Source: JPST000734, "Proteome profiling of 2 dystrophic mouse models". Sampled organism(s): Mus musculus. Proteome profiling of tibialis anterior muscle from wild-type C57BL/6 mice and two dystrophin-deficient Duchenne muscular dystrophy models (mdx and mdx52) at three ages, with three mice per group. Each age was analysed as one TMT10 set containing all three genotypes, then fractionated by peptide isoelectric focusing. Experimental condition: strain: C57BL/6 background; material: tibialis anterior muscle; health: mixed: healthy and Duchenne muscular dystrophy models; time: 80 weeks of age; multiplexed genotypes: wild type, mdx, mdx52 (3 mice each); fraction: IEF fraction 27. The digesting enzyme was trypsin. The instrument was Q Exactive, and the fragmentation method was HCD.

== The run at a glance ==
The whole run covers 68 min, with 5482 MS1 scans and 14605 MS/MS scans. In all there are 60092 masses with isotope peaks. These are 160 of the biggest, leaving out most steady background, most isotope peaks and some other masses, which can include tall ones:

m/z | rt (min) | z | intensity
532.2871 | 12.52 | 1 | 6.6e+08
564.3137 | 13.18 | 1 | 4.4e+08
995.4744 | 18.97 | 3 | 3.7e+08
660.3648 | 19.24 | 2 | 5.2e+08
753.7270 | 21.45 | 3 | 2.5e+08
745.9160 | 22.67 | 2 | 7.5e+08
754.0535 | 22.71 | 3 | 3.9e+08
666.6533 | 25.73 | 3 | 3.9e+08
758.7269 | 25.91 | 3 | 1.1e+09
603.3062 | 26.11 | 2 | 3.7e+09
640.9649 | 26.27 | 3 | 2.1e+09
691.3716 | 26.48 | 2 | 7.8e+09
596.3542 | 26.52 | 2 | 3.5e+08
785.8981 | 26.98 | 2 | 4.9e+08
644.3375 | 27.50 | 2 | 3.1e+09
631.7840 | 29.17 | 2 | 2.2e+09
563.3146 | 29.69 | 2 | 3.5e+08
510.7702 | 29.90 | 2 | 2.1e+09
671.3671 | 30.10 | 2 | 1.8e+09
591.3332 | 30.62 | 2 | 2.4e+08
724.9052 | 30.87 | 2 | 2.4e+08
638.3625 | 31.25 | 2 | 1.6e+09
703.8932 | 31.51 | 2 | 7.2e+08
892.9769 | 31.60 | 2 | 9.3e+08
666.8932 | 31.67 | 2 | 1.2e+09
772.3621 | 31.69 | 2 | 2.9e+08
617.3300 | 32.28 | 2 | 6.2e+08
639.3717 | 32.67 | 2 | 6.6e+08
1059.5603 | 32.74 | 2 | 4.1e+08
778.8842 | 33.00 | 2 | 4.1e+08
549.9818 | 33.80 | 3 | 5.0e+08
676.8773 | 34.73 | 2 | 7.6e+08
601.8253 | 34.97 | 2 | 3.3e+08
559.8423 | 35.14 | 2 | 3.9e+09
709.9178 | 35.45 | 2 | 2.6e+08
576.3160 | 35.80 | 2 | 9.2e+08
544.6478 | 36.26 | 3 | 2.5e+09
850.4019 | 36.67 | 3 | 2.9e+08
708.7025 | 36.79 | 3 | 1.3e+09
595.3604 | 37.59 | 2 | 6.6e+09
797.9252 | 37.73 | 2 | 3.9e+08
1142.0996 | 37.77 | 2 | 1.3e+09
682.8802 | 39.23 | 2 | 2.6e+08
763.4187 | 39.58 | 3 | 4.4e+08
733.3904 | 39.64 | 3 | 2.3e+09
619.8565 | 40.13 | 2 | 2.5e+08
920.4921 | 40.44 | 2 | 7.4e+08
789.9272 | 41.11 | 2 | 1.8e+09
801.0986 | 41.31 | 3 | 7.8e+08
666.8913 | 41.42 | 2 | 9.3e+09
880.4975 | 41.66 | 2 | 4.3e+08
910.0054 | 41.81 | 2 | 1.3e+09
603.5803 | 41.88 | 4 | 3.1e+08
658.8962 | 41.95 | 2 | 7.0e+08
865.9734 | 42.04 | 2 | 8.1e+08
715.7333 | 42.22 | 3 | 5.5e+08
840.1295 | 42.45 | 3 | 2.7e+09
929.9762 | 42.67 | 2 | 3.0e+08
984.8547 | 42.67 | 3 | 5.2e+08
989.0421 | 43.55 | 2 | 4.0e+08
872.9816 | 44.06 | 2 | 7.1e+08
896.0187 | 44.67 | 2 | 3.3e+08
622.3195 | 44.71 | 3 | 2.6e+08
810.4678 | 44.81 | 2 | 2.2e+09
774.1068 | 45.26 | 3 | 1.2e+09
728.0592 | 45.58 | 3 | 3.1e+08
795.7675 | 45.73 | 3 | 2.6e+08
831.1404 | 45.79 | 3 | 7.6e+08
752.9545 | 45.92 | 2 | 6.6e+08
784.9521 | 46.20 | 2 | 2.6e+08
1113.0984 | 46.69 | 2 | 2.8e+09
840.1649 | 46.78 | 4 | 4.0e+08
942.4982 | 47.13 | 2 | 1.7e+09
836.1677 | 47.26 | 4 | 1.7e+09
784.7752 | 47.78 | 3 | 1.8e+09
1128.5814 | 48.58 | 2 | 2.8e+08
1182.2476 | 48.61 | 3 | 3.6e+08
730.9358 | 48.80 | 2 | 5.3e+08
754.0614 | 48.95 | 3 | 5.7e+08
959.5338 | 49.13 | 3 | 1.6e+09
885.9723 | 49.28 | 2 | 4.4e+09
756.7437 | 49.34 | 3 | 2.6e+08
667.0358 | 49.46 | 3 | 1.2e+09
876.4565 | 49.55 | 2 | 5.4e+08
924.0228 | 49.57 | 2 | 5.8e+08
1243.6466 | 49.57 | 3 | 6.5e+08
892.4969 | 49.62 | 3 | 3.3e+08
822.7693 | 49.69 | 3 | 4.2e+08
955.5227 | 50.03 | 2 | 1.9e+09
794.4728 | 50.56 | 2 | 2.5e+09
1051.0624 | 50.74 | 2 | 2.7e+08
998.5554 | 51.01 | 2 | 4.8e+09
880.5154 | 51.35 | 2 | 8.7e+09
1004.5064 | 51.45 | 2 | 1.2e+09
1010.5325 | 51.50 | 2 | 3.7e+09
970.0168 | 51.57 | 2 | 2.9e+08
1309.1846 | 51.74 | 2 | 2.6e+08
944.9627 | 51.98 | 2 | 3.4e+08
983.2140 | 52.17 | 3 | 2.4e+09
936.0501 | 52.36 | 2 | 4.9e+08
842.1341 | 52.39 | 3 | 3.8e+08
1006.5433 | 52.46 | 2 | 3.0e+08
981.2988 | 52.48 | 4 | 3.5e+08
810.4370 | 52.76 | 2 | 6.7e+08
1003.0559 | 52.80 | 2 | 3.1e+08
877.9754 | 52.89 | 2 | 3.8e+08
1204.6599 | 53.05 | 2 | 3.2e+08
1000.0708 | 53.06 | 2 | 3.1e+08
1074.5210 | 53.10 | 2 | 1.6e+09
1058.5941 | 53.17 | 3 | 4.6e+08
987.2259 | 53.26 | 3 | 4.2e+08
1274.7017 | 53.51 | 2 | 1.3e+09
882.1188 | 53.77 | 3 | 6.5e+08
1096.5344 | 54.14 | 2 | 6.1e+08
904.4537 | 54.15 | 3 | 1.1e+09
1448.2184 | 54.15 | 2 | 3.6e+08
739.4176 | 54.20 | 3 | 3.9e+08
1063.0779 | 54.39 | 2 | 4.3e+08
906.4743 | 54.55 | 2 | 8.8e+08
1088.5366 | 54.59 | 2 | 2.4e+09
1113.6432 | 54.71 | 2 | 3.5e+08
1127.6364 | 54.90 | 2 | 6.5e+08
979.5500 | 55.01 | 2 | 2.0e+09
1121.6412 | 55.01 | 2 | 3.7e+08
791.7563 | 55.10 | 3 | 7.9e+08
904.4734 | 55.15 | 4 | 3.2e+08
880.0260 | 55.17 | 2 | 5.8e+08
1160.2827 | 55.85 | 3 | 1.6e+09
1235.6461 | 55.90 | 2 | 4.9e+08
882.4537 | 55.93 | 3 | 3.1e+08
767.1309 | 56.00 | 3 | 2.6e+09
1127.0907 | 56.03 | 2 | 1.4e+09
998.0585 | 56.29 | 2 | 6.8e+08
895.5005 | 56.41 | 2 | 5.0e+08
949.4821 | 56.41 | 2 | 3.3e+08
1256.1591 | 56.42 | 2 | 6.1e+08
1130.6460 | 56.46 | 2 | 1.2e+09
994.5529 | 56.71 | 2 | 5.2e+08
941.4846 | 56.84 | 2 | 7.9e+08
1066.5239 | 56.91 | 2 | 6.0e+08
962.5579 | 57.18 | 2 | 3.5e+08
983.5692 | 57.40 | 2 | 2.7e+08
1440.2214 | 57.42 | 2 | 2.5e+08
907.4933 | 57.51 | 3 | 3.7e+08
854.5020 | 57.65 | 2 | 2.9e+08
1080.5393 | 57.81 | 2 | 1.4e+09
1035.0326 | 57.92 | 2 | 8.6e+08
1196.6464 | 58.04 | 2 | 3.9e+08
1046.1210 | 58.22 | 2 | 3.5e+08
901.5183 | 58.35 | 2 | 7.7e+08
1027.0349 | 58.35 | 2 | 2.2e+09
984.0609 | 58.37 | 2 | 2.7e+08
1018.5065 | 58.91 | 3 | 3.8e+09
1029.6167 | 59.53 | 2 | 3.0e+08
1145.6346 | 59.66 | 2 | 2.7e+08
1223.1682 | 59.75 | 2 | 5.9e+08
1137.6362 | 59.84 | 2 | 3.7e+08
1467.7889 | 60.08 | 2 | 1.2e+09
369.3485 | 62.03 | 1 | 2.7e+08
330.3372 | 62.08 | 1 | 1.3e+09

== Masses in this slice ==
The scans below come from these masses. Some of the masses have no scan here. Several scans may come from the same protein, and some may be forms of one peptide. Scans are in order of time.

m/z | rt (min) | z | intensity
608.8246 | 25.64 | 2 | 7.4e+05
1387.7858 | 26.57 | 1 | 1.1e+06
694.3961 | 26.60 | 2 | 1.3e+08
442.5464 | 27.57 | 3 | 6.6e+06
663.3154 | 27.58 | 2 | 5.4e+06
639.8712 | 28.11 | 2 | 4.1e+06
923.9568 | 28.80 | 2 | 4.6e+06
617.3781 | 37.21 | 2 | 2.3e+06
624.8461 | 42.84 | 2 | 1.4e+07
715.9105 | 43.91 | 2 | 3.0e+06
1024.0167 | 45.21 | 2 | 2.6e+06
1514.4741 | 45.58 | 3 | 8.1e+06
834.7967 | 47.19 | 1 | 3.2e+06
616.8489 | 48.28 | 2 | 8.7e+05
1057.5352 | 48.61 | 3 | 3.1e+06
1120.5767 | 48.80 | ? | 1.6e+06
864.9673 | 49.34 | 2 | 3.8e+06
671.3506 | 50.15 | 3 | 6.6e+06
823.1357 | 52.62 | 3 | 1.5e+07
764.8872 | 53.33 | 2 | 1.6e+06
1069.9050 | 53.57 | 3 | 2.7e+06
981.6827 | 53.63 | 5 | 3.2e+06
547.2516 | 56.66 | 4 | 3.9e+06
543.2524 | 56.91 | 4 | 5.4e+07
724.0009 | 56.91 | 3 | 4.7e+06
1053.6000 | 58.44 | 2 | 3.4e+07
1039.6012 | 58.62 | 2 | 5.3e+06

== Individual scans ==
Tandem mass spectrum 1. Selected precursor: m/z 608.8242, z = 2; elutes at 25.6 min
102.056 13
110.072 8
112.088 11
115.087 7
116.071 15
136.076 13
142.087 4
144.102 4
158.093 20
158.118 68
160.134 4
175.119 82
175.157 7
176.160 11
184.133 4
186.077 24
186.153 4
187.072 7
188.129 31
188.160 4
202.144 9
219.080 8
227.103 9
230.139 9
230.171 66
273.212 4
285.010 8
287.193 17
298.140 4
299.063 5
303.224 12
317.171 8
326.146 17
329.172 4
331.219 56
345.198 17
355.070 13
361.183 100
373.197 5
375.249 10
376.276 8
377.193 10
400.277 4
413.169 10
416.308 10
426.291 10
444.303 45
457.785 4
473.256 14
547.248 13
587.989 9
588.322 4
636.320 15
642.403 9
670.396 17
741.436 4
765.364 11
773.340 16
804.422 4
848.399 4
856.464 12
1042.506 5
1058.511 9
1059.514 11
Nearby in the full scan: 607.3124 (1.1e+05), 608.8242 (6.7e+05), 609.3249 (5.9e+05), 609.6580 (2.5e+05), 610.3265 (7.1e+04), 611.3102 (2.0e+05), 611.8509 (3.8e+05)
Peptide candidates:
- [TMT6plex]-TLPEADGER: 98%
Peaks accounted for: [(102.06, "immonium E"), (112.09, "immonium R-NH3"), (158.09, "y1-NH3"), (175.12, "y1"), (187.07, "internal-AD"), (227.10, "internal-PE"), (230.17, "whole tag"), (298.14, "internal-PEA"), (303.22, "a1"), (331.22, "b1"), (361.18, "y3"), (413.17, "internal-PEAD"), (416.31, "a2"), (426.29, "b2-H2O"), (444.30, "b2"), (547.25, "y5"), (642.40, "a4"), (670.40, "b4"), (741.44, "b5"), (773.34, "y7"), (856.46, "b6")]

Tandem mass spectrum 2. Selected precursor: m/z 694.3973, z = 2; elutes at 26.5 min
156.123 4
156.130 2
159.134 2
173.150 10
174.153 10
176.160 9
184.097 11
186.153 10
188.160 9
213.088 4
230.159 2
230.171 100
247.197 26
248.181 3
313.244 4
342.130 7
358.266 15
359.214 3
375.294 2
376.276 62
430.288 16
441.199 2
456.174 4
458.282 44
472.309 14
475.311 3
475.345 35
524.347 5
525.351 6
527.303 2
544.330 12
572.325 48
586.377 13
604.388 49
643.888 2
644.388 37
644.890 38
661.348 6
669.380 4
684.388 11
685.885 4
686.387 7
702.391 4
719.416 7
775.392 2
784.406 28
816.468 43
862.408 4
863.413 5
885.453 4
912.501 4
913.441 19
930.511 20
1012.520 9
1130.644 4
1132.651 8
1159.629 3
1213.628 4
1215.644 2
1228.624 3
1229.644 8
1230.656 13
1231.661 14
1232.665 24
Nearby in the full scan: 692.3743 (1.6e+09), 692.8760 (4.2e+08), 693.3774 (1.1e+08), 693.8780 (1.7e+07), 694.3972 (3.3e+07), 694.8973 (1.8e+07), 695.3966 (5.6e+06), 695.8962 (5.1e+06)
Peptide candidates:
- [TMT6plex]-K[Succinyl]NPDEVK[TMT6plex]: 90%
Peaks accounted for: [(213.09, "internal-PD"), (230.17, "whole tag"), (342.13, "internal-PDE"), (358.27, "y1-H2O"), (376.28, "y1"), (430.29, "a1"), (441.20, "internal-PDEV"), (456.17, "internal-NPDE"), (458.28, "b1"), (475.35, "y2"), (544.33, "a2"), (572.33, "b2"), (586.38, "y3-H2O"), (604.39, "y3"), (669.38, "b3"), (685.89, "p-NH3++"), (702.39, "y4-NH3"), (719.42, "y4"), (784.41, "b4"), (816.47, "y5"), (885.45, "a5"), (912.50, "y6-H2O"), (913.44, "b5"), (930.51, "y6"), (1012.52, "b6")]

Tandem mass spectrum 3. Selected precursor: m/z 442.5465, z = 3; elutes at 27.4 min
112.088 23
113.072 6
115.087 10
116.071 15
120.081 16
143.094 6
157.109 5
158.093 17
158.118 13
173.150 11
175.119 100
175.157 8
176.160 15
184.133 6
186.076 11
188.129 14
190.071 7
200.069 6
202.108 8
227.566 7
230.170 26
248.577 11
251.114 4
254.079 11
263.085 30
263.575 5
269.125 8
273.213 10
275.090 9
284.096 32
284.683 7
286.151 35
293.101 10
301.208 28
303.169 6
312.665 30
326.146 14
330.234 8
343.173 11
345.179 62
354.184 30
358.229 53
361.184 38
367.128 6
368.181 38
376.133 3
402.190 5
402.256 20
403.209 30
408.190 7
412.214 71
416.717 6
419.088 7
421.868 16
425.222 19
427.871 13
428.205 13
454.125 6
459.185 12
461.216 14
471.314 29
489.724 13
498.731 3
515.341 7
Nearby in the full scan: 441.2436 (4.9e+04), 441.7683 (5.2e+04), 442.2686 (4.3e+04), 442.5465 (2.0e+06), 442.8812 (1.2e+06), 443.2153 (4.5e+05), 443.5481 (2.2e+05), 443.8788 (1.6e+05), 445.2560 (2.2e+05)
Peptide candidates:
- [TMT6plex]-ATLPEADGER and a calcium ion in place of two protons (+37.947 Da), position not fixed by the fragments: 90%
Peaks accounted for: [(112.09, "immonium R-NH3"), (157.11, "y1-H2O"), (158.09, "y1-NH3"), (175.12, "y1"), (230.17, "whole tag"), (248.58, "y4-H2O++"), (273.21, "a1"), (284.10, "y5-H2O++"), (286.15, "y2-H2O"), (293.10, "y5++"), (301.21, "b1"), (343.17, "y3-H2O"), (361.18, "y3"), (402.26, "b2"), (515.34, "b3")]

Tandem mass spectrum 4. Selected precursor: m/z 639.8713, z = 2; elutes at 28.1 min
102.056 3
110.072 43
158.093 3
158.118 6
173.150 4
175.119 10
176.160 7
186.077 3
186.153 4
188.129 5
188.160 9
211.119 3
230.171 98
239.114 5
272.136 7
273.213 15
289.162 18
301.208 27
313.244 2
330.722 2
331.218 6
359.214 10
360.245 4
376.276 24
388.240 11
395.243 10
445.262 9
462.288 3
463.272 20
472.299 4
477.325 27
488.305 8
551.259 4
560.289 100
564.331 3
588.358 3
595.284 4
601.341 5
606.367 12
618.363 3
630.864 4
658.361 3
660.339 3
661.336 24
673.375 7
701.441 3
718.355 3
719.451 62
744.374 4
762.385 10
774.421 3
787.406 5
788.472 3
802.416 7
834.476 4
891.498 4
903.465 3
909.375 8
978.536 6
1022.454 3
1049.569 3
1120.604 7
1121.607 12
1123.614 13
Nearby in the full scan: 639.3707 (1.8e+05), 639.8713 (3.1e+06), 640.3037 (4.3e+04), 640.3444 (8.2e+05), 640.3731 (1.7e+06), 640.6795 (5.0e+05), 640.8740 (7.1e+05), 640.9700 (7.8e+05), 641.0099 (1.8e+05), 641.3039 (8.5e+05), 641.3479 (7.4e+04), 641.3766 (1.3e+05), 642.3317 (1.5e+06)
Peptide candidates:
- [TMT6plex]-ASGN[Deamidated]LETK[TMT6plex]: 95%
Peaks accounted for: [(102.06, "immonium E"), (230.17, "whole tag"), (273.21, "a1"), (301.21, "b1"), (360.25, "a2"), (376.28, "y1"), (388.24, "b2"), (445.26, "b3"), (477.33, "y2"), (560.29, "b4"), (588.36, "y3-H2O"), (606.37, "y3"), (630.86, "p-H2O++"), (673.38, "b5"), (701.44, "y4-H2O"), (719.45, "y4"), (774.42, "a6"), (802.42, "b6"), (834.48, "y5"), (891.50, "y6"), (903.47, "b7"), (978.54, "y7")]

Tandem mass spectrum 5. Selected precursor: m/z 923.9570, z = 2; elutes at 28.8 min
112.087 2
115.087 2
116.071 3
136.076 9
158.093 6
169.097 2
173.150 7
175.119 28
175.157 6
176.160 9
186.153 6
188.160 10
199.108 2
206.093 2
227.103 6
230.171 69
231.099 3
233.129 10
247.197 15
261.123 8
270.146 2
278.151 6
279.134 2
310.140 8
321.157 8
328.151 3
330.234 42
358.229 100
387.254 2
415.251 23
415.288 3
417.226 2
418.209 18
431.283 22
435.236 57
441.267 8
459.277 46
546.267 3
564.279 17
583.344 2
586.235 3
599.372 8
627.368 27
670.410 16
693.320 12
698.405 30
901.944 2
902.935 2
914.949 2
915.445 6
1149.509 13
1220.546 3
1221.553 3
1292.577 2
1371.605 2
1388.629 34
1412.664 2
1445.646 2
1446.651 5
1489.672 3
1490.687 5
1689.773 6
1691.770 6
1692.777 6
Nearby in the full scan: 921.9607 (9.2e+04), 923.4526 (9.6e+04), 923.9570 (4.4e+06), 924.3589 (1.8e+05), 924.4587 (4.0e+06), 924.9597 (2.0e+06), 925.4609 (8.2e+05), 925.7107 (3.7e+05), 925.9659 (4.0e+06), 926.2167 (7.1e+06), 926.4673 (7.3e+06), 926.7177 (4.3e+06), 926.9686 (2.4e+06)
Peptide candidates:
- [TMT6plex]-QTPAAPETEEEPYR: 99%
Peaks accounted for: [(112.09, "immonium R-NH3"), (136.08, "immonium Y"), (158.09, "y1-NH3"), (169.10, "internal-PA"), (175.12, "y1"), (199.11, "internal-TP"), (227.10, "internal-PE"), (230.17, "whole tag"), (231.10, "internal-ET"), (233.13, "internal-PY-CO"), (261.12, "internal-PY"), (270.15, "internal-TPA"), (310.14, "internal-PET-H2O"), (321.16, "y2-NH3"), (328.15, "internal-PET"), (330.23, "a1"), (358.23, "b1"), (417.23, "y3-H2O"), (418.21, "y3-NH3"), (431.28, "a2"), (435.24, "y3"), (441.27, "b2-H2O"), (459.28, "b2"), (546.27, "y4-H2O"), (564.28, "y4"), (586.24, "internal-PETEE"), (599.37, "a4"), (627.37, "b4"), (670.41, "a5"), (693.32, "y5"), (698.41, "b5"), (914.95, "p-H2O++"), (915.45, "p-NH3++"), (1149.51, "y9"), (1220.55, "y10"), (1221.55, "y10 iso1"), (1371.61, "y12-NH3"), (1388.63, "y12"), (1489.67, "y13")]

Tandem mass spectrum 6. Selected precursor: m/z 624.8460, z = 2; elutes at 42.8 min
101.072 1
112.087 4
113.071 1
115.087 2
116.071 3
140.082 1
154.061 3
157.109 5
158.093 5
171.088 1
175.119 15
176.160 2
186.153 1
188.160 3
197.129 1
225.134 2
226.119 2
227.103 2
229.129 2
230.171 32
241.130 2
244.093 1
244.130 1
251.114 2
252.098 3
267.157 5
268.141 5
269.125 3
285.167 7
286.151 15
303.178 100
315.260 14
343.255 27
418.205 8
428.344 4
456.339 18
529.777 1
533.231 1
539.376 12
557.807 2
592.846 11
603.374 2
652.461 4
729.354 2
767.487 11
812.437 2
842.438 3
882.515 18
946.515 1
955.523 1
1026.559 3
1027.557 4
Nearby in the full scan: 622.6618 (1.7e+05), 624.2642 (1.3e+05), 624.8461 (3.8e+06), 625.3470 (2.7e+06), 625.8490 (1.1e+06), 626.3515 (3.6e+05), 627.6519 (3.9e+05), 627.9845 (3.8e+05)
Peptide candidates:
- [TMT6plex]-LLM[Oxidation]LDDQR: 99%
Peaks accounted for: [(101.07, "immonium Q"), (112.09, "immonium R-NH3"), (157.11, "y1-H2O"), (158.09, "y1-NH3"), (175.12, "y1"), (230.17, "whole tag"), (244.09, "internal-DQ"), (285.17, "y2-H2O"), (286.15, "y2-NH3"), (303.18, "y2"), (315.26, "a1"), (343.26, "b1"), (418.21, "y3"), (428.34, "a2"), (456.34, "b2"), (533.23, "y4"), (539.38, "b3-CH4SO"), (592.85, "p-CH4SO++"), (603.37, "b3"), (652.46, "b4-CH4SO"), (729.35, "y6-CH4SO"), (767.49, "b5-CH4SO"), (842.44, "y7-CH4SO"), (882.52, "b6-CH4SO"), (946.52, "b6")]

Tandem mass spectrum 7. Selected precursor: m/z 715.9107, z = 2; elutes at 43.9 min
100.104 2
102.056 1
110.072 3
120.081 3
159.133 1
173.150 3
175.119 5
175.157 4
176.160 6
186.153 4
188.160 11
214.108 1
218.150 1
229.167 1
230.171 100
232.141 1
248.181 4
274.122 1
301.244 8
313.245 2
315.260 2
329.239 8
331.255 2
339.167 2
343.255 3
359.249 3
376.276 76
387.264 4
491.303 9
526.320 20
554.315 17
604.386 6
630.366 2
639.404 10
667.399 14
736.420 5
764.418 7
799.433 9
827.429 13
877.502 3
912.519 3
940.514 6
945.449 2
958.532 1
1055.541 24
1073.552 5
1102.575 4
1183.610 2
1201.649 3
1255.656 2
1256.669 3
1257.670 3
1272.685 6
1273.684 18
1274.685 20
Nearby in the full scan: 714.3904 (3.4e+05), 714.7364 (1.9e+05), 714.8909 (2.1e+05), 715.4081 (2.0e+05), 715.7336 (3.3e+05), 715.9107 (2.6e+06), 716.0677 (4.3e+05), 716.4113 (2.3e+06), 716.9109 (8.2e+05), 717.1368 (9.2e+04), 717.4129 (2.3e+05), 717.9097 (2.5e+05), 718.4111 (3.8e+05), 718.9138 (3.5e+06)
Peptide candidates:
- [TMT6plex]-VD[Dehydrated]GALC[Carbamidomethyl]LDK[TMT6plex]: 85%
Peaks accounted for: [(230.17, "whole tag"), (274.12, "internal-LC[Carbamidomethyl]"), (301.24, "a1"), (329.24, "b1"), (339.17, "internal-D[Dehydrated]GAL"), (359.25, "y1-NH3"), (376.28, "y1"), (491.30, "y2"), (526.32, "a4"), (554.32, "b4"), (604.39, "y3"), (639.40, "a5"), (667.40, "b5"), (764.42, "y4"), (799.43, "a6"), (827.43, "b6"), (877.50, "y5"), (912.52, "a7"), (940.51, "b7"), (1055.54, "b8"), (1102.58, "y8")]

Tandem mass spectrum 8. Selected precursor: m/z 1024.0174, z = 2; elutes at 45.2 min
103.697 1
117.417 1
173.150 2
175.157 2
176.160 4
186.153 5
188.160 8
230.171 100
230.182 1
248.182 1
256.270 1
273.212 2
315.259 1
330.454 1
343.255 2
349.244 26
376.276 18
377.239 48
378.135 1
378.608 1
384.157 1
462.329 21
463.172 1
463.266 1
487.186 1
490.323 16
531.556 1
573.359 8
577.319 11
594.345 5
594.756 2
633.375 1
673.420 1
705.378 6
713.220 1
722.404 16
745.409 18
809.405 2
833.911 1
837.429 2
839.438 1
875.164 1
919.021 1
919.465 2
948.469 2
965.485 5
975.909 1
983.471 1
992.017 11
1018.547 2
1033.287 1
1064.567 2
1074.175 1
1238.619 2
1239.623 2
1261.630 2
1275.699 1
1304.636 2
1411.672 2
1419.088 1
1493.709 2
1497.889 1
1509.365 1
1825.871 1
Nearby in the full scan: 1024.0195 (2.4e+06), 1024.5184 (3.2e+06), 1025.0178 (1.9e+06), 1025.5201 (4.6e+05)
Peptide candidates:
- [TMT6plex]-FIM[Oxidation]GDSSVQDQW[Dioxidation]K[TMT6plex]: 90%
Peaks accounted for: [(230.17, "whole tag"), (349.24, "a1"), (376.28, "y1"), (377.24, "b1"), (462.33, "a2"), (490.32, "b2"), (573.36, "b3-CH4SO"), (577.32, "y2-NH3"), (594.35, "y2"), (705.38, "y3-NH3"), (722.40, "y3"), (745.41, "b5-CH4SO"), (809.41, "b5"), (837.43, "y4"), (948.47, "y5-NH3"), (965.49, "y5"), (983.47, "b7"), (992.02, "p-CH4SO++"), (1018.55, "b8-CH4SO"), (1064.57, "y6"), (1238.62, "y8"), (1239.62, "y8 iso1"), (1261.63, "b10-CH4SO"), (1493.71, "y11-CH4SO")]

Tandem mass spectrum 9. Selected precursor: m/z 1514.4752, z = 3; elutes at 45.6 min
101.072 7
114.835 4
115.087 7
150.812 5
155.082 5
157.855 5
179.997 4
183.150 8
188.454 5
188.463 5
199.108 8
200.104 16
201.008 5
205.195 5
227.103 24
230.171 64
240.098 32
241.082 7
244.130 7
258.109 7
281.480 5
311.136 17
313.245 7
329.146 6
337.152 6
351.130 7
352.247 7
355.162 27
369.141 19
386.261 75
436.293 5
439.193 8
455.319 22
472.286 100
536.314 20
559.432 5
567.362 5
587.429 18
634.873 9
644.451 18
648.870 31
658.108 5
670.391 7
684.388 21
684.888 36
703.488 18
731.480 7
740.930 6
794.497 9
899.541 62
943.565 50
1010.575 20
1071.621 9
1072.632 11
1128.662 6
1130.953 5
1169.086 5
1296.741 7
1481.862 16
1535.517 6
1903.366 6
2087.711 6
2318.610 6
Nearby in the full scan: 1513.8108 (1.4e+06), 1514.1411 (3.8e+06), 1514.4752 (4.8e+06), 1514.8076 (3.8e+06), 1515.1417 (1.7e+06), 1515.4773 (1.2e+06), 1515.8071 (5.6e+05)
Peptide candidates:
- [TMT6plex]-K[TMT6plex]GSPDQPQALPLPEQAQEQAQEQAQEQVQPK[TMT6plex]PLES via the M+2 peak: 85%
Peaks accounted for: [(101.07, "immonium Q"), (199.11, "internal-PE-CO"), (200.10, "internal-QA"), (227.10, "internal-PE"), (230.17, "whole tag"), (240.10, "internal-EQ-H2O"), (258.11, "internal-EQ"), (311.14, "internal-EQA-H2O"), (329.15, "internal-EQA"), (337.15, "internal-PEQ-H2O"), (355.16, "internal-PEQ"), (455.32, "internal-PK[TMT6plex]"), (472.29, "b5++"), (536.31, "b6++"), (559.43, "a1"), (587.43, "b1"), (644.45, "b2"), (648.87, "b8++"), (684.39, "b9++"), (684.89, "b9++ iso1"), (703.49, "a3"), (731.48, "b3"), (740.93, "b10++"), (794.50, "internal-PK[TMT6plex]PLE"), (899.54, "y6"), (943.57, "b5"), (1010.58, "y7-NH3"), (1071.62, "b6"), (1072.63, "b6 iso1"), (1296.74, "b8")]

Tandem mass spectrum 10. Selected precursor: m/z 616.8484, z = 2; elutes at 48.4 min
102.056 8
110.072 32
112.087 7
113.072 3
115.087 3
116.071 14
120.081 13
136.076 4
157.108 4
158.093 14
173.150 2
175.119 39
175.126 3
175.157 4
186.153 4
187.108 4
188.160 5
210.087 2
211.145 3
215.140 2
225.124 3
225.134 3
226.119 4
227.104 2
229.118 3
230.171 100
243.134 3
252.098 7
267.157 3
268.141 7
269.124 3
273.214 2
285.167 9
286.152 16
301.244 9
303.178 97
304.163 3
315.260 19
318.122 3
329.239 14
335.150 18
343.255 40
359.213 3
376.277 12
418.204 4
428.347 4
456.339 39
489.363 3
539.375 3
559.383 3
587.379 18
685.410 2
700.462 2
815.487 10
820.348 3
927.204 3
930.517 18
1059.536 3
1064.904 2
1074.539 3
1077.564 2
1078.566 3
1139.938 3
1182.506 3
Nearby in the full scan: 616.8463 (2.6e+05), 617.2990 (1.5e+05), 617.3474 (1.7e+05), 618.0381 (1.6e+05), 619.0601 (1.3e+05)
Against scan 6, the neutral mass is about 16.00 Da lighter. The peaks in common include that scan's b1, b2, y1, y2 and y3. Moved by the same mass: scan 6's b3 to 587.38, b6 to 930.52.
Peptide candidates:
- [TMT6plex]-LLMLDDQR: 99%
Peaks accounted for: [(112.09, "immonium R-NH3"), (157.11, "y1-H2O"), (158.09, "y1-NH3"), (175.12, "y1"), (229.12, "internal-LD"), (230.17, "whole tag"), (285.17, "y2-H2O"), (286.15, "y2-NH3"), (303.18, "y2"), (315.26, "a1"), (343.26, "b1"), (418.20, "y3"), (428.35, "a2"), (456.34, "b2"), (559.38, "a3"), (587.38, "b3"), (700.46, "b4"), (815.49, "b5"), (930.52, "b6")]

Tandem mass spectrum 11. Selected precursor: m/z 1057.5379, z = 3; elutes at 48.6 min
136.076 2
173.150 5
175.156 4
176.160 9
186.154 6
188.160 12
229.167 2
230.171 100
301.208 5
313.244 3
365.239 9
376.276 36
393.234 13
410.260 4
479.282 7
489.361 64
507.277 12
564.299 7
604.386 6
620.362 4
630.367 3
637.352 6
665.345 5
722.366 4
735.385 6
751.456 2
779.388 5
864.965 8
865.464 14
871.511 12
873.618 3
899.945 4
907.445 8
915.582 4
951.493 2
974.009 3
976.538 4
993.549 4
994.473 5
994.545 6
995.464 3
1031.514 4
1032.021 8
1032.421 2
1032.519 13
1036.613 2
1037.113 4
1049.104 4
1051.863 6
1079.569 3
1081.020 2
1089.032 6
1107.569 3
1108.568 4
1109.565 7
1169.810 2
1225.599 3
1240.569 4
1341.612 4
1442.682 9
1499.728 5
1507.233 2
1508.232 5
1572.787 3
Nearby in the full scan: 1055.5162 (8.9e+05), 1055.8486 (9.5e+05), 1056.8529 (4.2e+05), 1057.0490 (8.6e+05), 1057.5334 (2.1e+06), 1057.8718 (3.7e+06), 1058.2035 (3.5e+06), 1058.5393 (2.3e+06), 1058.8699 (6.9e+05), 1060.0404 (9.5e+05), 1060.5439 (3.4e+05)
Peptide candidates:
- [TMT6plex]-YNGTGGQSIYGDK[TMT6plex]FDDENFDLK[TMT6plex]: 99%
Peaks accounted for: [(136.08, "immonium Y"), (230.17, "whole tag"), (365.24, "a1"), (376.28, "y1"), (393.23, "b1"), (479.28, "a2"), (489.36, "y2"), (507.28, "b2"), (564.30, "b3"), (604.39, "y3"), (620.36, "internal-DK[TMT6plex]F"), (637.35, "a4"), (665.35, "b4"), (722.37, "b5"), (735.39, "internal-DK[TMT6plex]FD"), (751.46, "y4"), (779.39, "b6"), (864.97, "y10++"), (865.46, "y10++ iso1"), (907.45, "b7"), (974.01, "b14++"), (976.54, "y6-H2O"), (994.47, "b8"), (994.55, "y6"), (1031.51, "b15++"), (1032.02, "b15++ iso1"), (1032.52, "y13++"), (1051.86, "p-NH3+++"), (1079.57, "a9"), (1089.03, "b16++"), (1107.57, "b9"), (1108.57, "b9 iso1"), (1109.57, "y7"), (1341.61, "b20++"), (1442.68, "b12")]

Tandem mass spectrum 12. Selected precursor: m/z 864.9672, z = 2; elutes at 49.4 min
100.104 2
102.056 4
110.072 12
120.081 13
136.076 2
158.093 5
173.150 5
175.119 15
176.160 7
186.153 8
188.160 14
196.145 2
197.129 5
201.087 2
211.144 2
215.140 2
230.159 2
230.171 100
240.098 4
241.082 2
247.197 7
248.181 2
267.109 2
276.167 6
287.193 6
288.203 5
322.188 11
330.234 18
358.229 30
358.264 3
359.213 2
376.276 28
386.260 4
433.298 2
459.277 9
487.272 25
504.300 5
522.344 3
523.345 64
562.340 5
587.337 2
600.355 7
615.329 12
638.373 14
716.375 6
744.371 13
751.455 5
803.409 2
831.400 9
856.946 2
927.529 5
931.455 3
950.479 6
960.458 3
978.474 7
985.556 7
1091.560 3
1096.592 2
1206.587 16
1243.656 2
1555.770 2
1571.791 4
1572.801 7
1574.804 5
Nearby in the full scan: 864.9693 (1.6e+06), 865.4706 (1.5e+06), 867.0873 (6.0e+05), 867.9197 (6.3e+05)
Peptide candidates:
- [TMT6plex]-QEQESFLDFK[TMT6plex]: 99%
Peaks accounted for: [(102.06, "immonium E"), (120.08, "immonium F"), (230.17, "whole tag"), (330.23, "a1"), (358.23, "b1"), (358.26, "y1-H2O"), (376.28, "y1"), (459.28, "a2"), (487.27, "b2"), (523.35, "y2"), (587.34, "a3"), (615.33, "b3"), (638.37, "y3"), (716.38, "a4"), (744.37, "b4"), (751.46, "y4"), (803.41, "a5"), (831.40, "b5"), (950.48, "a6"), (960.46, "b6-H2O"), (978.47, "b6"), (985.56, "y6"), (1091.56, "b7"), (1096.59, "y7-H2O"), (1206.59, "b8")]

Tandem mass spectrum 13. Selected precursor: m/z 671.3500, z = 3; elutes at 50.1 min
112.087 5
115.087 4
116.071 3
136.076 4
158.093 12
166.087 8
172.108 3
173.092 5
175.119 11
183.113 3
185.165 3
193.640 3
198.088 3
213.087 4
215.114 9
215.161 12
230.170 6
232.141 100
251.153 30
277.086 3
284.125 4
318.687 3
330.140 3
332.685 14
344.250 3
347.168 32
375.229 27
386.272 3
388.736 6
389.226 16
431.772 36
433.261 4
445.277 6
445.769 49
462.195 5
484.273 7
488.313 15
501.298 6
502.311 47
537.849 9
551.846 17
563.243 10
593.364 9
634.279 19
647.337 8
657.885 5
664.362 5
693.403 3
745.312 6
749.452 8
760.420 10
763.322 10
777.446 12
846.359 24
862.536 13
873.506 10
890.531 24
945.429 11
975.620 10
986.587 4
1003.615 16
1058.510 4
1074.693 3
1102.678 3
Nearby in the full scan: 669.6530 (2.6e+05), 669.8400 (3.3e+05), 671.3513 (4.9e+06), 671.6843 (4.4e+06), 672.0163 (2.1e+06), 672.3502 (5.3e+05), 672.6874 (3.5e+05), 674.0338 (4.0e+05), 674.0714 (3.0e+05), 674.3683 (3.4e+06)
Peptide candidates:
- [TMT6plex]-RDYLLLVM[Oxidation]EATDDGR: 99%
Peaks accounted for: [(112.09, "immonium R-NH3"), (136.08, "immonium Y"), (158.09, "y1-NH3"), (173.09, "internal-AT"), (175.12, "y1"), (193.64, "b1++"), (215.11, "y2-NH3"), (230.17, "whole tag"), (232.14, "y2"), (251.15, "b2++"), (277.09, "internal-M[Oxidation]E"), (330.14, "y3-NH3"), (332.69, "b3++"), (347.17, "y3"), (386.27, "b1"), (389.23, "b4++"), (445.77, "b5++"), (462.20, "y4"), (484.27, "b2-NH3"), (501.30, "b2"), (502.31, "b6++"), (551.85, "b7++"), (563.24, "y5"), (634.28, "y6"), (647.34, "b3-NH3"), (664.36, "b3"), (745.31, "y7-H2O"), (749.45, "a4"), (760.42, "b4-NH3"), (763.32, "y7"), (777.45, "b4"), (846.36, "y8-CH4SO"), (862.54, "a5"), (873.51, "b5-NH3"), (890.53, "b5"), (945.43, "y9-CH4SO"), (975.62, "a6"), (986.59, "b6-NH3"), (1003.62, "b6"), (1058.51, "y10-CH4SO"), (1074.69, "a7"), (1102.68, "b7")]

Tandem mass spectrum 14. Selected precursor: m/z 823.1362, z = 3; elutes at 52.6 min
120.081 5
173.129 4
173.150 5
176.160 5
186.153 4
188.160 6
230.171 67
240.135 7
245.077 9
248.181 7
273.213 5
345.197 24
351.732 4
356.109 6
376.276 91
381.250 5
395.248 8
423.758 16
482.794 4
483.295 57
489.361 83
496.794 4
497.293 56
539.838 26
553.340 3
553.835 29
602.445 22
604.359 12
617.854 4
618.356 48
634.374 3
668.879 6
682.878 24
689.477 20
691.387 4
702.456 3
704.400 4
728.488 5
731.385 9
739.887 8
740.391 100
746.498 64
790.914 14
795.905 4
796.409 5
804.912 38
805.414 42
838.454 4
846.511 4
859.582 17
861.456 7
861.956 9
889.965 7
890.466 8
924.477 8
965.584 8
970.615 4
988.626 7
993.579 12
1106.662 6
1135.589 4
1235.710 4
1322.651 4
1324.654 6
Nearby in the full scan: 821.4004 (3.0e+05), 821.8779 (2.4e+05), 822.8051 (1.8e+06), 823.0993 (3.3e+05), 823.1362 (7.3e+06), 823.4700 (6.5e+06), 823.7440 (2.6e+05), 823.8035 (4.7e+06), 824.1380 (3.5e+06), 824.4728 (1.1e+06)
Peptide candidates:
- [TMT6plex]-DK[TMT6plex]SGFIEEDELGSILK[TMT6plex]: 99%
Peaks accounted for: [(120.08, "immonium F"), (230.17, "whole tag"), (245.08, "internal-ED"), (345.20, "b1"), (351.73, "b2++"), (376.28, "y1"), (395.25, "b3++"), (423.76, "b4++"), (489.36, "y2"), (497.29, "b5++"), (553.84, "b6++"), (602.45, "y3"), (618.36, "b7++"), (682.88, "b8++"), (689.48, "y4"), (702.46, "b2"), (728.49, "y5-H2O"), (731.39, "b9-H2O++"), (740.39, "b9++"), (746.50, "y5"), (795.91, "b10-H2O++"), (796.41, "b10-H2O++ iso1"), (804.91, "b10++"), (805.41, "b10++ iso1"), (846.51, "b4"), (859.58, "y6"), (861.46, "b11++"), (861.96, "b11++ iso1"), (889.97, "b12++"), (890.47, "b12++ iso1"), (924.48, "b13-H2O++"), (965.58, "a5"), (970.62, "y7-H2O"), (988.63, "y7"), (993.58, "b5"), (1106.66, "b6"), (1235.71, "b7")]

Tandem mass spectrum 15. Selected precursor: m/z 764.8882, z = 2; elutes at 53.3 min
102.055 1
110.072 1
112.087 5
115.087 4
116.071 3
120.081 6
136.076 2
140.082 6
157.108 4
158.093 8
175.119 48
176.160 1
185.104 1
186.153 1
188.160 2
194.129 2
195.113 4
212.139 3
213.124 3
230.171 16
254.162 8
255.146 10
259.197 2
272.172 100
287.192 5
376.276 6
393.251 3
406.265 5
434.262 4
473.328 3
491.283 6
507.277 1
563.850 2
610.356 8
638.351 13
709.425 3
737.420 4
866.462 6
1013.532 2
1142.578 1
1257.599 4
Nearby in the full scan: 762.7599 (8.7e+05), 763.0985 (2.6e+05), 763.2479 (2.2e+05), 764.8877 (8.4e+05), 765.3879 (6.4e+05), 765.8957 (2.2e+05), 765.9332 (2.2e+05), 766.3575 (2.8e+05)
Peptide candidates:
- [TMT6plex]-GFGFVEFEDPR: 99%
Peaks accounted for: [(102.06, "immonium E"), (112.09, "immonium R-NH3"), (120.08, "immonium F"), (157.11, "y1-H2O"), (158.09, "y1-NH3"), (175.12, "y1"), (230.17, "whole tag"), (254.16, "y2-H2O"), (255.15, "y2-NH3"), (259.20, "a1"), (272.17, "y2"), (287.19, "b1"), (406.27, "a2"), (434.26, "b2"), (491.28, "b3"), (610.36, "a4"), (638.35, "b4"), (709.43, "a5"), (737.42, "b5"), (866.46, "b6"), (1013.53, "b7"), (1142.58, "b8"), (1257.60, "b9")]

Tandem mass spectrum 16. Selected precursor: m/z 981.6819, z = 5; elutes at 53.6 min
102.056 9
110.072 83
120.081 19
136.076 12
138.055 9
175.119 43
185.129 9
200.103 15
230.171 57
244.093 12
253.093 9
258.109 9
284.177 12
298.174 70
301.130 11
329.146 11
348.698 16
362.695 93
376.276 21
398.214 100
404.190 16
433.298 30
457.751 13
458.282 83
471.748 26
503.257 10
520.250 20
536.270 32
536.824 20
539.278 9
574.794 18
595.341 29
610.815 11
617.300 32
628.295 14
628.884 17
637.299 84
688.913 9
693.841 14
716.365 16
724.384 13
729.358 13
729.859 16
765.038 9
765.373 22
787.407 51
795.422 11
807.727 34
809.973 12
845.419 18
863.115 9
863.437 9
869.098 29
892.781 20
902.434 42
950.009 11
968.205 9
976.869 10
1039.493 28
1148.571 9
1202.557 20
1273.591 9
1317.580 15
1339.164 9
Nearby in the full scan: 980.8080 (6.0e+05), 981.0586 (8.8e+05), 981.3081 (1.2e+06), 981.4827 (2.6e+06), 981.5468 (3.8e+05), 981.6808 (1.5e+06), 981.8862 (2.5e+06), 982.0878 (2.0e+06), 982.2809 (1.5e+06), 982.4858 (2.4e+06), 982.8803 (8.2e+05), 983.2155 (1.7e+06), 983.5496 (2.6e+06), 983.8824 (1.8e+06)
Peptide candidates:
- [TMT6plex]-K[Succinyl]HEAFESDLAAHQDRVEQIAAIAQELNELDYHDAVNVNDR via the M+1 peak: 65%
- [TMT6plex]-K[Succinyl]HEAFESDLAAHQ[Deamidated]DRVEQIAAIAQELNELDYHDAVNVNDR: 10%
- [TMT6plex]-K[Succinyl]HEAFESDLAAHQDRVEQ[Deamidated]IAAIAQELNELDYHDAVNVNDR: 10%
- [TMT6plex]-K[Succinyl]HEAFESDLAAHQDRVEQIAAIAQELN[Deamidated]ELDYHDAVNVNDR: 5%
A deamidated peptide is hard to tell from a heavier isotope of the unmodified one.
Peaks accounted for (first sequence): [(102.06, "immonium E"), (110.07, "immonium H"), (120.08, "immonium F"), (136.08, "immonium Y"), (175.12, "y1"), (185.13, "internal-LA"), (200.10, "internal-AQ"), (230.17, "whole tag"), (244.09, "internal-QD"), (253.09, "internal-HD"), (258.11, "internal-EQ"), (298.17, "b2++"), (301.13, "internal-YH"), (329.15, "internal-AQE"), (362.70, "b3++"), (398.21, "b4++"), (404.19, "y3"), (458.28, "b1"), (471.75, "b5++"), (503.26, "y4"), (520.25, "y9++"), (536.27, "b6++"), (595.34, "b2"), (617.30, "y5"), (628.30, "b8-H2O++"), (637.30, "b8++"), (693.84, "b9++"), (716.37, "y6"), (724.38, "b3"), (729.36, "b10++"), (729.86, "b10++ iso1"), (765.04, "b17+++"), (765.37, "b17+++ iso1"), (787.41, "y7"), (795.42, "b4"), (807.73, "b18+++"), (845.42, "b19+++"), (869.10, "b20+++"), (892.78, "b21+++"), (902.43, "y8"), (1039.49, "y9"), (1202.56, "y10"), (1273.59, "b8"), (1317.58, "y11")]

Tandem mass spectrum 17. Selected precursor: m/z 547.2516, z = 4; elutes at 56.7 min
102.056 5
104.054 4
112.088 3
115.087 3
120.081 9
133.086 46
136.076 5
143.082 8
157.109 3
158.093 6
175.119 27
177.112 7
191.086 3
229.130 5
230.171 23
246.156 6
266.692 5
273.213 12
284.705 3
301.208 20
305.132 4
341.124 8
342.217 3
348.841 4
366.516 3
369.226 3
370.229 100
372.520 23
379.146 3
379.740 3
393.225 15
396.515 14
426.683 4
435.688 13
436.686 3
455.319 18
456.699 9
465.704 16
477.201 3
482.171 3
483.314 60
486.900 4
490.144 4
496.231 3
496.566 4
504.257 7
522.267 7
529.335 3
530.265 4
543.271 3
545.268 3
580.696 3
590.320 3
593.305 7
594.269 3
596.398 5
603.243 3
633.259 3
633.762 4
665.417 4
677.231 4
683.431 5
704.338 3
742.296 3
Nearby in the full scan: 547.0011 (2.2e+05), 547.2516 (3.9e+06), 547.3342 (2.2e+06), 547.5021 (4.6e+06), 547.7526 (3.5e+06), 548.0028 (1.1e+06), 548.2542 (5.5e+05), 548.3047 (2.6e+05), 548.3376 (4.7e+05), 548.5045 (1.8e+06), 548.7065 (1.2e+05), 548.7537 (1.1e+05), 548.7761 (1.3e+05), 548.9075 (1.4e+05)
Peptide candidates:
- [TMT6plex]-AC[Carbamidomethyl]LISM[Oxidation]GYDLGEAEFAR and a calcium ion in place of two protons (+37.947 Da), position not fixed by the fragments: 90%
Peaks accounted for: [(102.06, "immonium E"), (104.05, "immonium M"), (112.09, "immonium R-NH3"), (120.08, "immonium F"), (136.08, "immonium Y"), (157.11, "y1-H2O"), (158.09, "y1-NH3"), (175.12, "y1"), (229.13, "y2-NH3"), (230.17, "whole tag"), (246.16, "y2"), (273.21, "a1"), (301.21, "b1"), (393.23, "y3"), (456.70, "y8-H2O++"), (465.70, "y8++"), (504.26, "y4-H2O"), (522.27, "y4"), (593.31, "y5"), (633.26, "y11++"), (633.76, "y11++ iso1")]

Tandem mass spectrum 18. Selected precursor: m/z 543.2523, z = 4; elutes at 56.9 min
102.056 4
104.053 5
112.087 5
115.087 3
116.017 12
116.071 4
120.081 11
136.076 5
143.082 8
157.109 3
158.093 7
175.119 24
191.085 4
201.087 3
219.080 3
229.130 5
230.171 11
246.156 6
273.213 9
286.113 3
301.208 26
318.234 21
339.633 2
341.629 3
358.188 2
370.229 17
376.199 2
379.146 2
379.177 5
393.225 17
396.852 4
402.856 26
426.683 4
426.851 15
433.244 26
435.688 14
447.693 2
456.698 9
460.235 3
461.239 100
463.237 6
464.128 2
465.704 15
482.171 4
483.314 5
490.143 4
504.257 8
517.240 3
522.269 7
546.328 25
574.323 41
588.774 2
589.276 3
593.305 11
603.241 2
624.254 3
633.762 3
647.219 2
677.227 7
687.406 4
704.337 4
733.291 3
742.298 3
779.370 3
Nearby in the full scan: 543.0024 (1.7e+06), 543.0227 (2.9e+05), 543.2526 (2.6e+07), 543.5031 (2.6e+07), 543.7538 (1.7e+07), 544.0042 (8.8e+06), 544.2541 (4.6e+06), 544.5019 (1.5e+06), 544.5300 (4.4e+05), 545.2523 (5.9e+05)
Compared with scan 17, this peptide measures about 16.00 Da lighter. Shared peaks include scan 17's b1, y1, y2, y3, y4 and y5.
Peptide candidates:
- [TMT6plex]-AC[Carbamidomethyl]LISMGYDLGEAEFAR with a calcium ion in place of two protons (+37.947 Da) (unlocalised): 90%
Peaks accounted for: [(102.06, "immonium E"), (104.05, "immonium M"), (112.09, "immonium R-NH3"), (120.08, "immonium F"), (136.08, "immonium Y"), (157.11, "y1-H2O"), (158.09, "y1-NH3"), (175.12, "y1"), (191.09, "internal-SM-CO"), (201.09, "internal-EA"), (219.08, "internal-SM"), (229.13, "y2-NH3"), (230.17, "whole tag"), (246.16, "y2"), (273.21, "a1"), (301.21, "b1"), (376.20, "y3-NH3"), (393.23, "y3"), (433.24, "a2"), (461.24, "b2"), (504.26, "y4-H2O"), (522.27, "y4"), (546.33, "a3"), (574.32, "b3"), (593.31, "y5"), (624.25, "y11-H2O++"), (687.41, "b4"), (704.34, "y6-H2O"), (733.29, "y13-H2O++"), (742.30, "y13++"), (779.37, "y7")]

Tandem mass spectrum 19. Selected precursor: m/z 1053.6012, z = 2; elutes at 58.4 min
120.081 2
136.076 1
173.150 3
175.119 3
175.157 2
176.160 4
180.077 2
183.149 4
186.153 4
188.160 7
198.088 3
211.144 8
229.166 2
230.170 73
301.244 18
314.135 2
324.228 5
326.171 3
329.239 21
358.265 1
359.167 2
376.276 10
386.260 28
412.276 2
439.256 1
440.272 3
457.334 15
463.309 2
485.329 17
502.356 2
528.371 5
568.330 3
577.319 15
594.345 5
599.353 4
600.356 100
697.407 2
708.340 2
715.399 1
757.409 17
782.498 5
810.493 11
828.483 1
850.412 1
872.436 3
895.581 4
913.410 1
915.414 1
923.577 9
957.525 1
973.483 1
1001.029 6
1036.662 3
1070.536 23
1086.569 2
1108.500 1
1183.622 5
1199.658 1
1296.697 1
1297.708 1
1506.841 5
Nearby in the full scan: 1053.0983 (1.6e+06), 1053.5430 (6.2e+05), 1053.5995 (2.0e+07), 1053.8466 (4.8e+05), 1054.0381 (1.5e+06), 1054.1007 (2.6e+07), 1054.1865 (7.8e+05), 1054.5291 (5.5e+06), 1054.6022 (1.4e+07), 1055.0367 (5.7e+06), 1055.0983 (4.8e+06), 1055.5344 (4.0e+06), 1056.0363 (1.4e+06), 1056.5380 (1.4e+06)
Peptide candidates:
- [TMT6plex]-VGVDPLIIPTDYW[Dioxidation]K[TMT6plex]: 90%
Peaks accounted for: [(136.08, "immonium Y"), (183.15, "internal-PL-CO"), (211.14, "internal-PL"), (230.17, "whole tag"), (301.24, "a1"), (314.14, "internal-PTD"), (324.23, "internal-PLI"), (326.17, "internal-DPL"), (329.24, "b1"), (358.27, "a2"), (376.28, "y1"), (386.26, "b2"), (439.26, "internal-DPLI"), (457.33, "a3"), (485.33, "b3"), (577.32, "y2-NH3"), (594.35, "y2"), (600.36, "b4"), (697.41, "b5"), (757.41, "y3"), (782.50, "a6"), (810.49, "b6"), (872.44, "y4"), (895.58, "a7"), (923.58, "b7"), (973.48, "y5"), (1036.66, "b8"), (1070.54, "y6"), (1183.62, "y7"), (1296.70, "y8"), (1297.71, "y8 iso1"), (1506.84, "y10")]

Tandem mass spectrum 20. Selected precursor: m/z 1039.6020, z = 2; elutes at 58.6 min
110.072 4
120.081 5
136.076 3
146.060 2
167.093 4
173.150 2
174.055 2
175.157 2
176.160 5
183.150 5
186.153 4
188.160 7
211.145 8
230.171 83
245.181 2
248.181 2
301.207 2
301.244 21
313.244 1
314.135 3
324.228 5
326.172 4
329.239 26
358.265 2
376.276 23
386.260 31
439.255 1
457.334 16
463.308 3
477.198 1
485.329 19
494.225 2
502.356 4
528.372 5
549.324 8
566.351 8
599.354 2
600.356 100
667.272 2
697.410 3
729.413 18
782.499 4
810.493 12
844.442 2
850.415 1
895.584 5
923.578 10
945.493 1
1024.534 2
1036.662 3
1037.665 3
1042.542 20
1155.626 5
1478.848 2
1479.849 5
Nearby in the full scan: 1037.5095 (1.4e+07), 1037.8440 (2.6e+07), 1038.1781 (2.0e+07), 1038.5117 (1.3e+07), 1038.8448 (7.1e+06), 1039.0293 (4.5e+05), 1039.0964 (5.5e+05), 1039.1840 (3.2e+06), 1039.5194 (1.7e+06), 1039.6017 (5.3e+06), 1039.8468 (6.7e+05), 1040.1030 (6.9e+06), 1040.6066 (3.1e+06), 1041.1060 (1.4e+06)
Compared with scan 19, the neutral mass is about 28.00 Da lighter. The peaks in common include that scan's b2, b3, b4, b5, b6, b7, b8 and y1. Moved by the same mass: that scan's y2 to 566.35, y3 to 729.41, y4 to 844.44, y5 to 945.49, y6 to 1042.54.
Peptide candidates:
- [TMT6plex]-VGVDPLIIPTDYW[Trp->Kynurenin]K[TMT6plex]: 90%
Peaks accounted for: [(136.08, "immonium Y"), (183.15, "internal-PL-CO"), (211.15, "internal-PL"), (230.17, "whole tag"), (301.24, "a1"), (314.14, "internal-PTD"), (324.23, "internal-PLI"), (326.17, "internal-DPL"), (329.24, "b1"), (358.27, "a2"), (376.28, "y1"), (386.26, "b2"), (439.26, "internal-DPLI"), (457.33, "a3"), (477.20, "internal-PTDY"), (485.33, "b3"), (549.32, "y2-NH3"), (566.35, "y2"), (600.36, "b4"), (667.27, "internal-PTDYW[Trp->Kynurenin]"), (697.41, "b5"), (729.41, "y3"), (782.50, "a6"), (810.49, "b6"), (844.44, "y4"), (895.58, "a7"), (923.58, "b7"), (945.49, "y5"), (1024.53, "y6-H2O"), (1036.66, "b8"), (1037.67, "b8 iso1"), (1042.54, "y6"), (1155.63, "y7"), (1478.85, "y10")]

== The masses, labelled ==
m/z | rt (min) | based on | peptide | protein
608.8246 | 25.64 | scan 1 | [TMT6plex]-TLPEADGER | Actn2
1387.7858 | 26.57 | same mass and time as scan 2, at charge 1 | [TMT6plex]-K[Succinyl]NPDEVK[TMT6plex] | Pvalb
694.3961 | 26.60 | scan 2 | [TMT6plex]-K[Succinyl]NPDEVK[TMT6plex] | Pvalb
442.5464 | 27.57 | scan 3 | [TMT6plex]-ATLPEADGER with a calcium ion in place of two protons (+37.947 Da); the site is not settled | Actn2
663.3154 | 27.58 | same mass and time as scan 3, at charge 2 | [TMT6plex]-ATLPEADGER and a calcium ion in place of two protons (+37.947 Da), position not fixed by the fragments | Actn2
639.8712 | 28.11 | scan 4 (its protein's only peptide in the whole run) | [TMT6plex]-ASGN[Deamidated]LETK[TMT6plex] | Vdac3 (or a close relative) (rests on one peptide)
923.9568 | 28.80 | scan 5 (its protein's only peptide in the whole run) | [TMT6plex]-QTPAAPETEEEPYR | Mtx1 (rests on one peptide)
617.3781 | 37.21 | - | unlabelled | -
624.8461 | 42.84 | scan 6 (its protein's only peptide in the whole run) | [TMT6plex]-LLM[Oxidation]LDDQR | Gba1 (rests on one peptide)
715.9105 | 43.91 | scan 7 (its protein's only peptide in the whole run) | [TMT6plex]-VD[Dehydrated]GALC[Carbamidomethyl]LDK[TMT6plex] | Hpx (rests on one peptide)
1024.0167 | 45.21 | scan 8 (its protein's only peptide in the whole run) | [TMT6plex]-FIM[Oxidation]GDSSVQDQW[Dioxidation]K[TMT6plex] | Ptpn1 (rests on one peptide)
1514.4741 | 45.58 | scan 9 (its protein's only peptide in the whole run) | [TMT6plex]-K[TMT6plex]GSPDQPQALPLPEQAQEQAQEQAQEQVQPK[TMT6plex]PLES via the M+2 peak | Apoa4 (rests on one peptide)
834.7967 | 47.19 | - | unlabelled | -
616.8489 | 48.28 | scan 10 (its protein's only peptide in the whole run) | [TMT6plex]-LLMLDDQR | Gba1 (rests on one peptide)
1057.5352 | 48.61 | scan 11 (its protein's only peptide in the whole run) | [TMT6plex]-YNGTGGQSIYGDK[TMT6plex]FDDENFDLK[TMT6plex] | Ranbp2 (rests on one peptide)
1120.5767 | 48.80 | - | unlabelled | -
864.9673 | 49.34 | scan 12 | [TMT6plex]-QEQESFLDFK[TMT6plex] | Ccpg1
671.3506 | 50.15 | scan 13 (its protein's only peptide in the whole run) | [TMT6plex]-RDYLLLVM[Oxidation]EATDDGR | Apmap (rests on one peptide)
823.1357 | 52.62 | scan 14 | [TMT6plex]-DK[TMT6plex]SGFIEEDELGSILK[TMT6plex] | Pvalb
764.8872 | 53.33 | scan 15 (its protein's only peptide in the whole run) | [TMT6plex]-GFGFVEFEDPR | Srsf5 (rests on one peptide)
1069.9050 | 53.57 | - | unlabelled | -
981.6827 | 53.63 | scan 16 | [TMT6plex]-K[Succinyl]HEAFESDLAAHQDRVEQIAAIAQELNELDYHDAVNVNDR via the M+1 peak (uncertain) | Actn2
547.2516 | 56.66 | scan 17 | [TMT6plex]-AC[Carbamidomethyl]LISM[Oxidation]GYDLGEAEFAR and a calcium ion in place of two protons (+37.947 Da), position not fixed by the fragments | Actn2
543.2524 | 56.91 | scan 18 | [TMT6plex]-AC[Carbamidomethyl]LISMGYDLGEAEFAR + a calcium ion in place of two protons (+37.947 Da) (site open) | Actn2
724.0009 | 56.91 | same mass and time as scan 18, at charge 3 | [TMT6plex]-AC[Carbamidomethyl]LISMGYDLGEAEFAR and a calcium ion in place of two protons (+37.947 Da), position not fixed by the fragments | Actn2
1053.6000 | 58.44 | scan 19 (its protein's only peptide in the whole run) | [TMT6plex]-VGVDPLIIPTDYW[Dioxidation]K[TMT6plex] | Xpnpep1 (rests on one peptide)
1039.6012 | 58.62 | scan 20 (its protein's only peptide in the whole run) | [TMT6plex]-VGVDPLIIPTDYW[Trp->Kynurenin]K[TMT6plex] | Xpnpep1 (rests on one peptide)

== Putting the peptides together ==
- Scans 1, 3, 16, 17 and 18: 4 peptides of Alpha-actinin-2 (Actn2, Q9JI91). These scans cover residues 443-482, 563-572 and 780-796 of its 894 residues.
- Scans 2 and 14: 2 peptides of Parvalbumin alpha (Pvalb, P32848). These scans cover residues 39-45 and 54-69 of its 110 residues.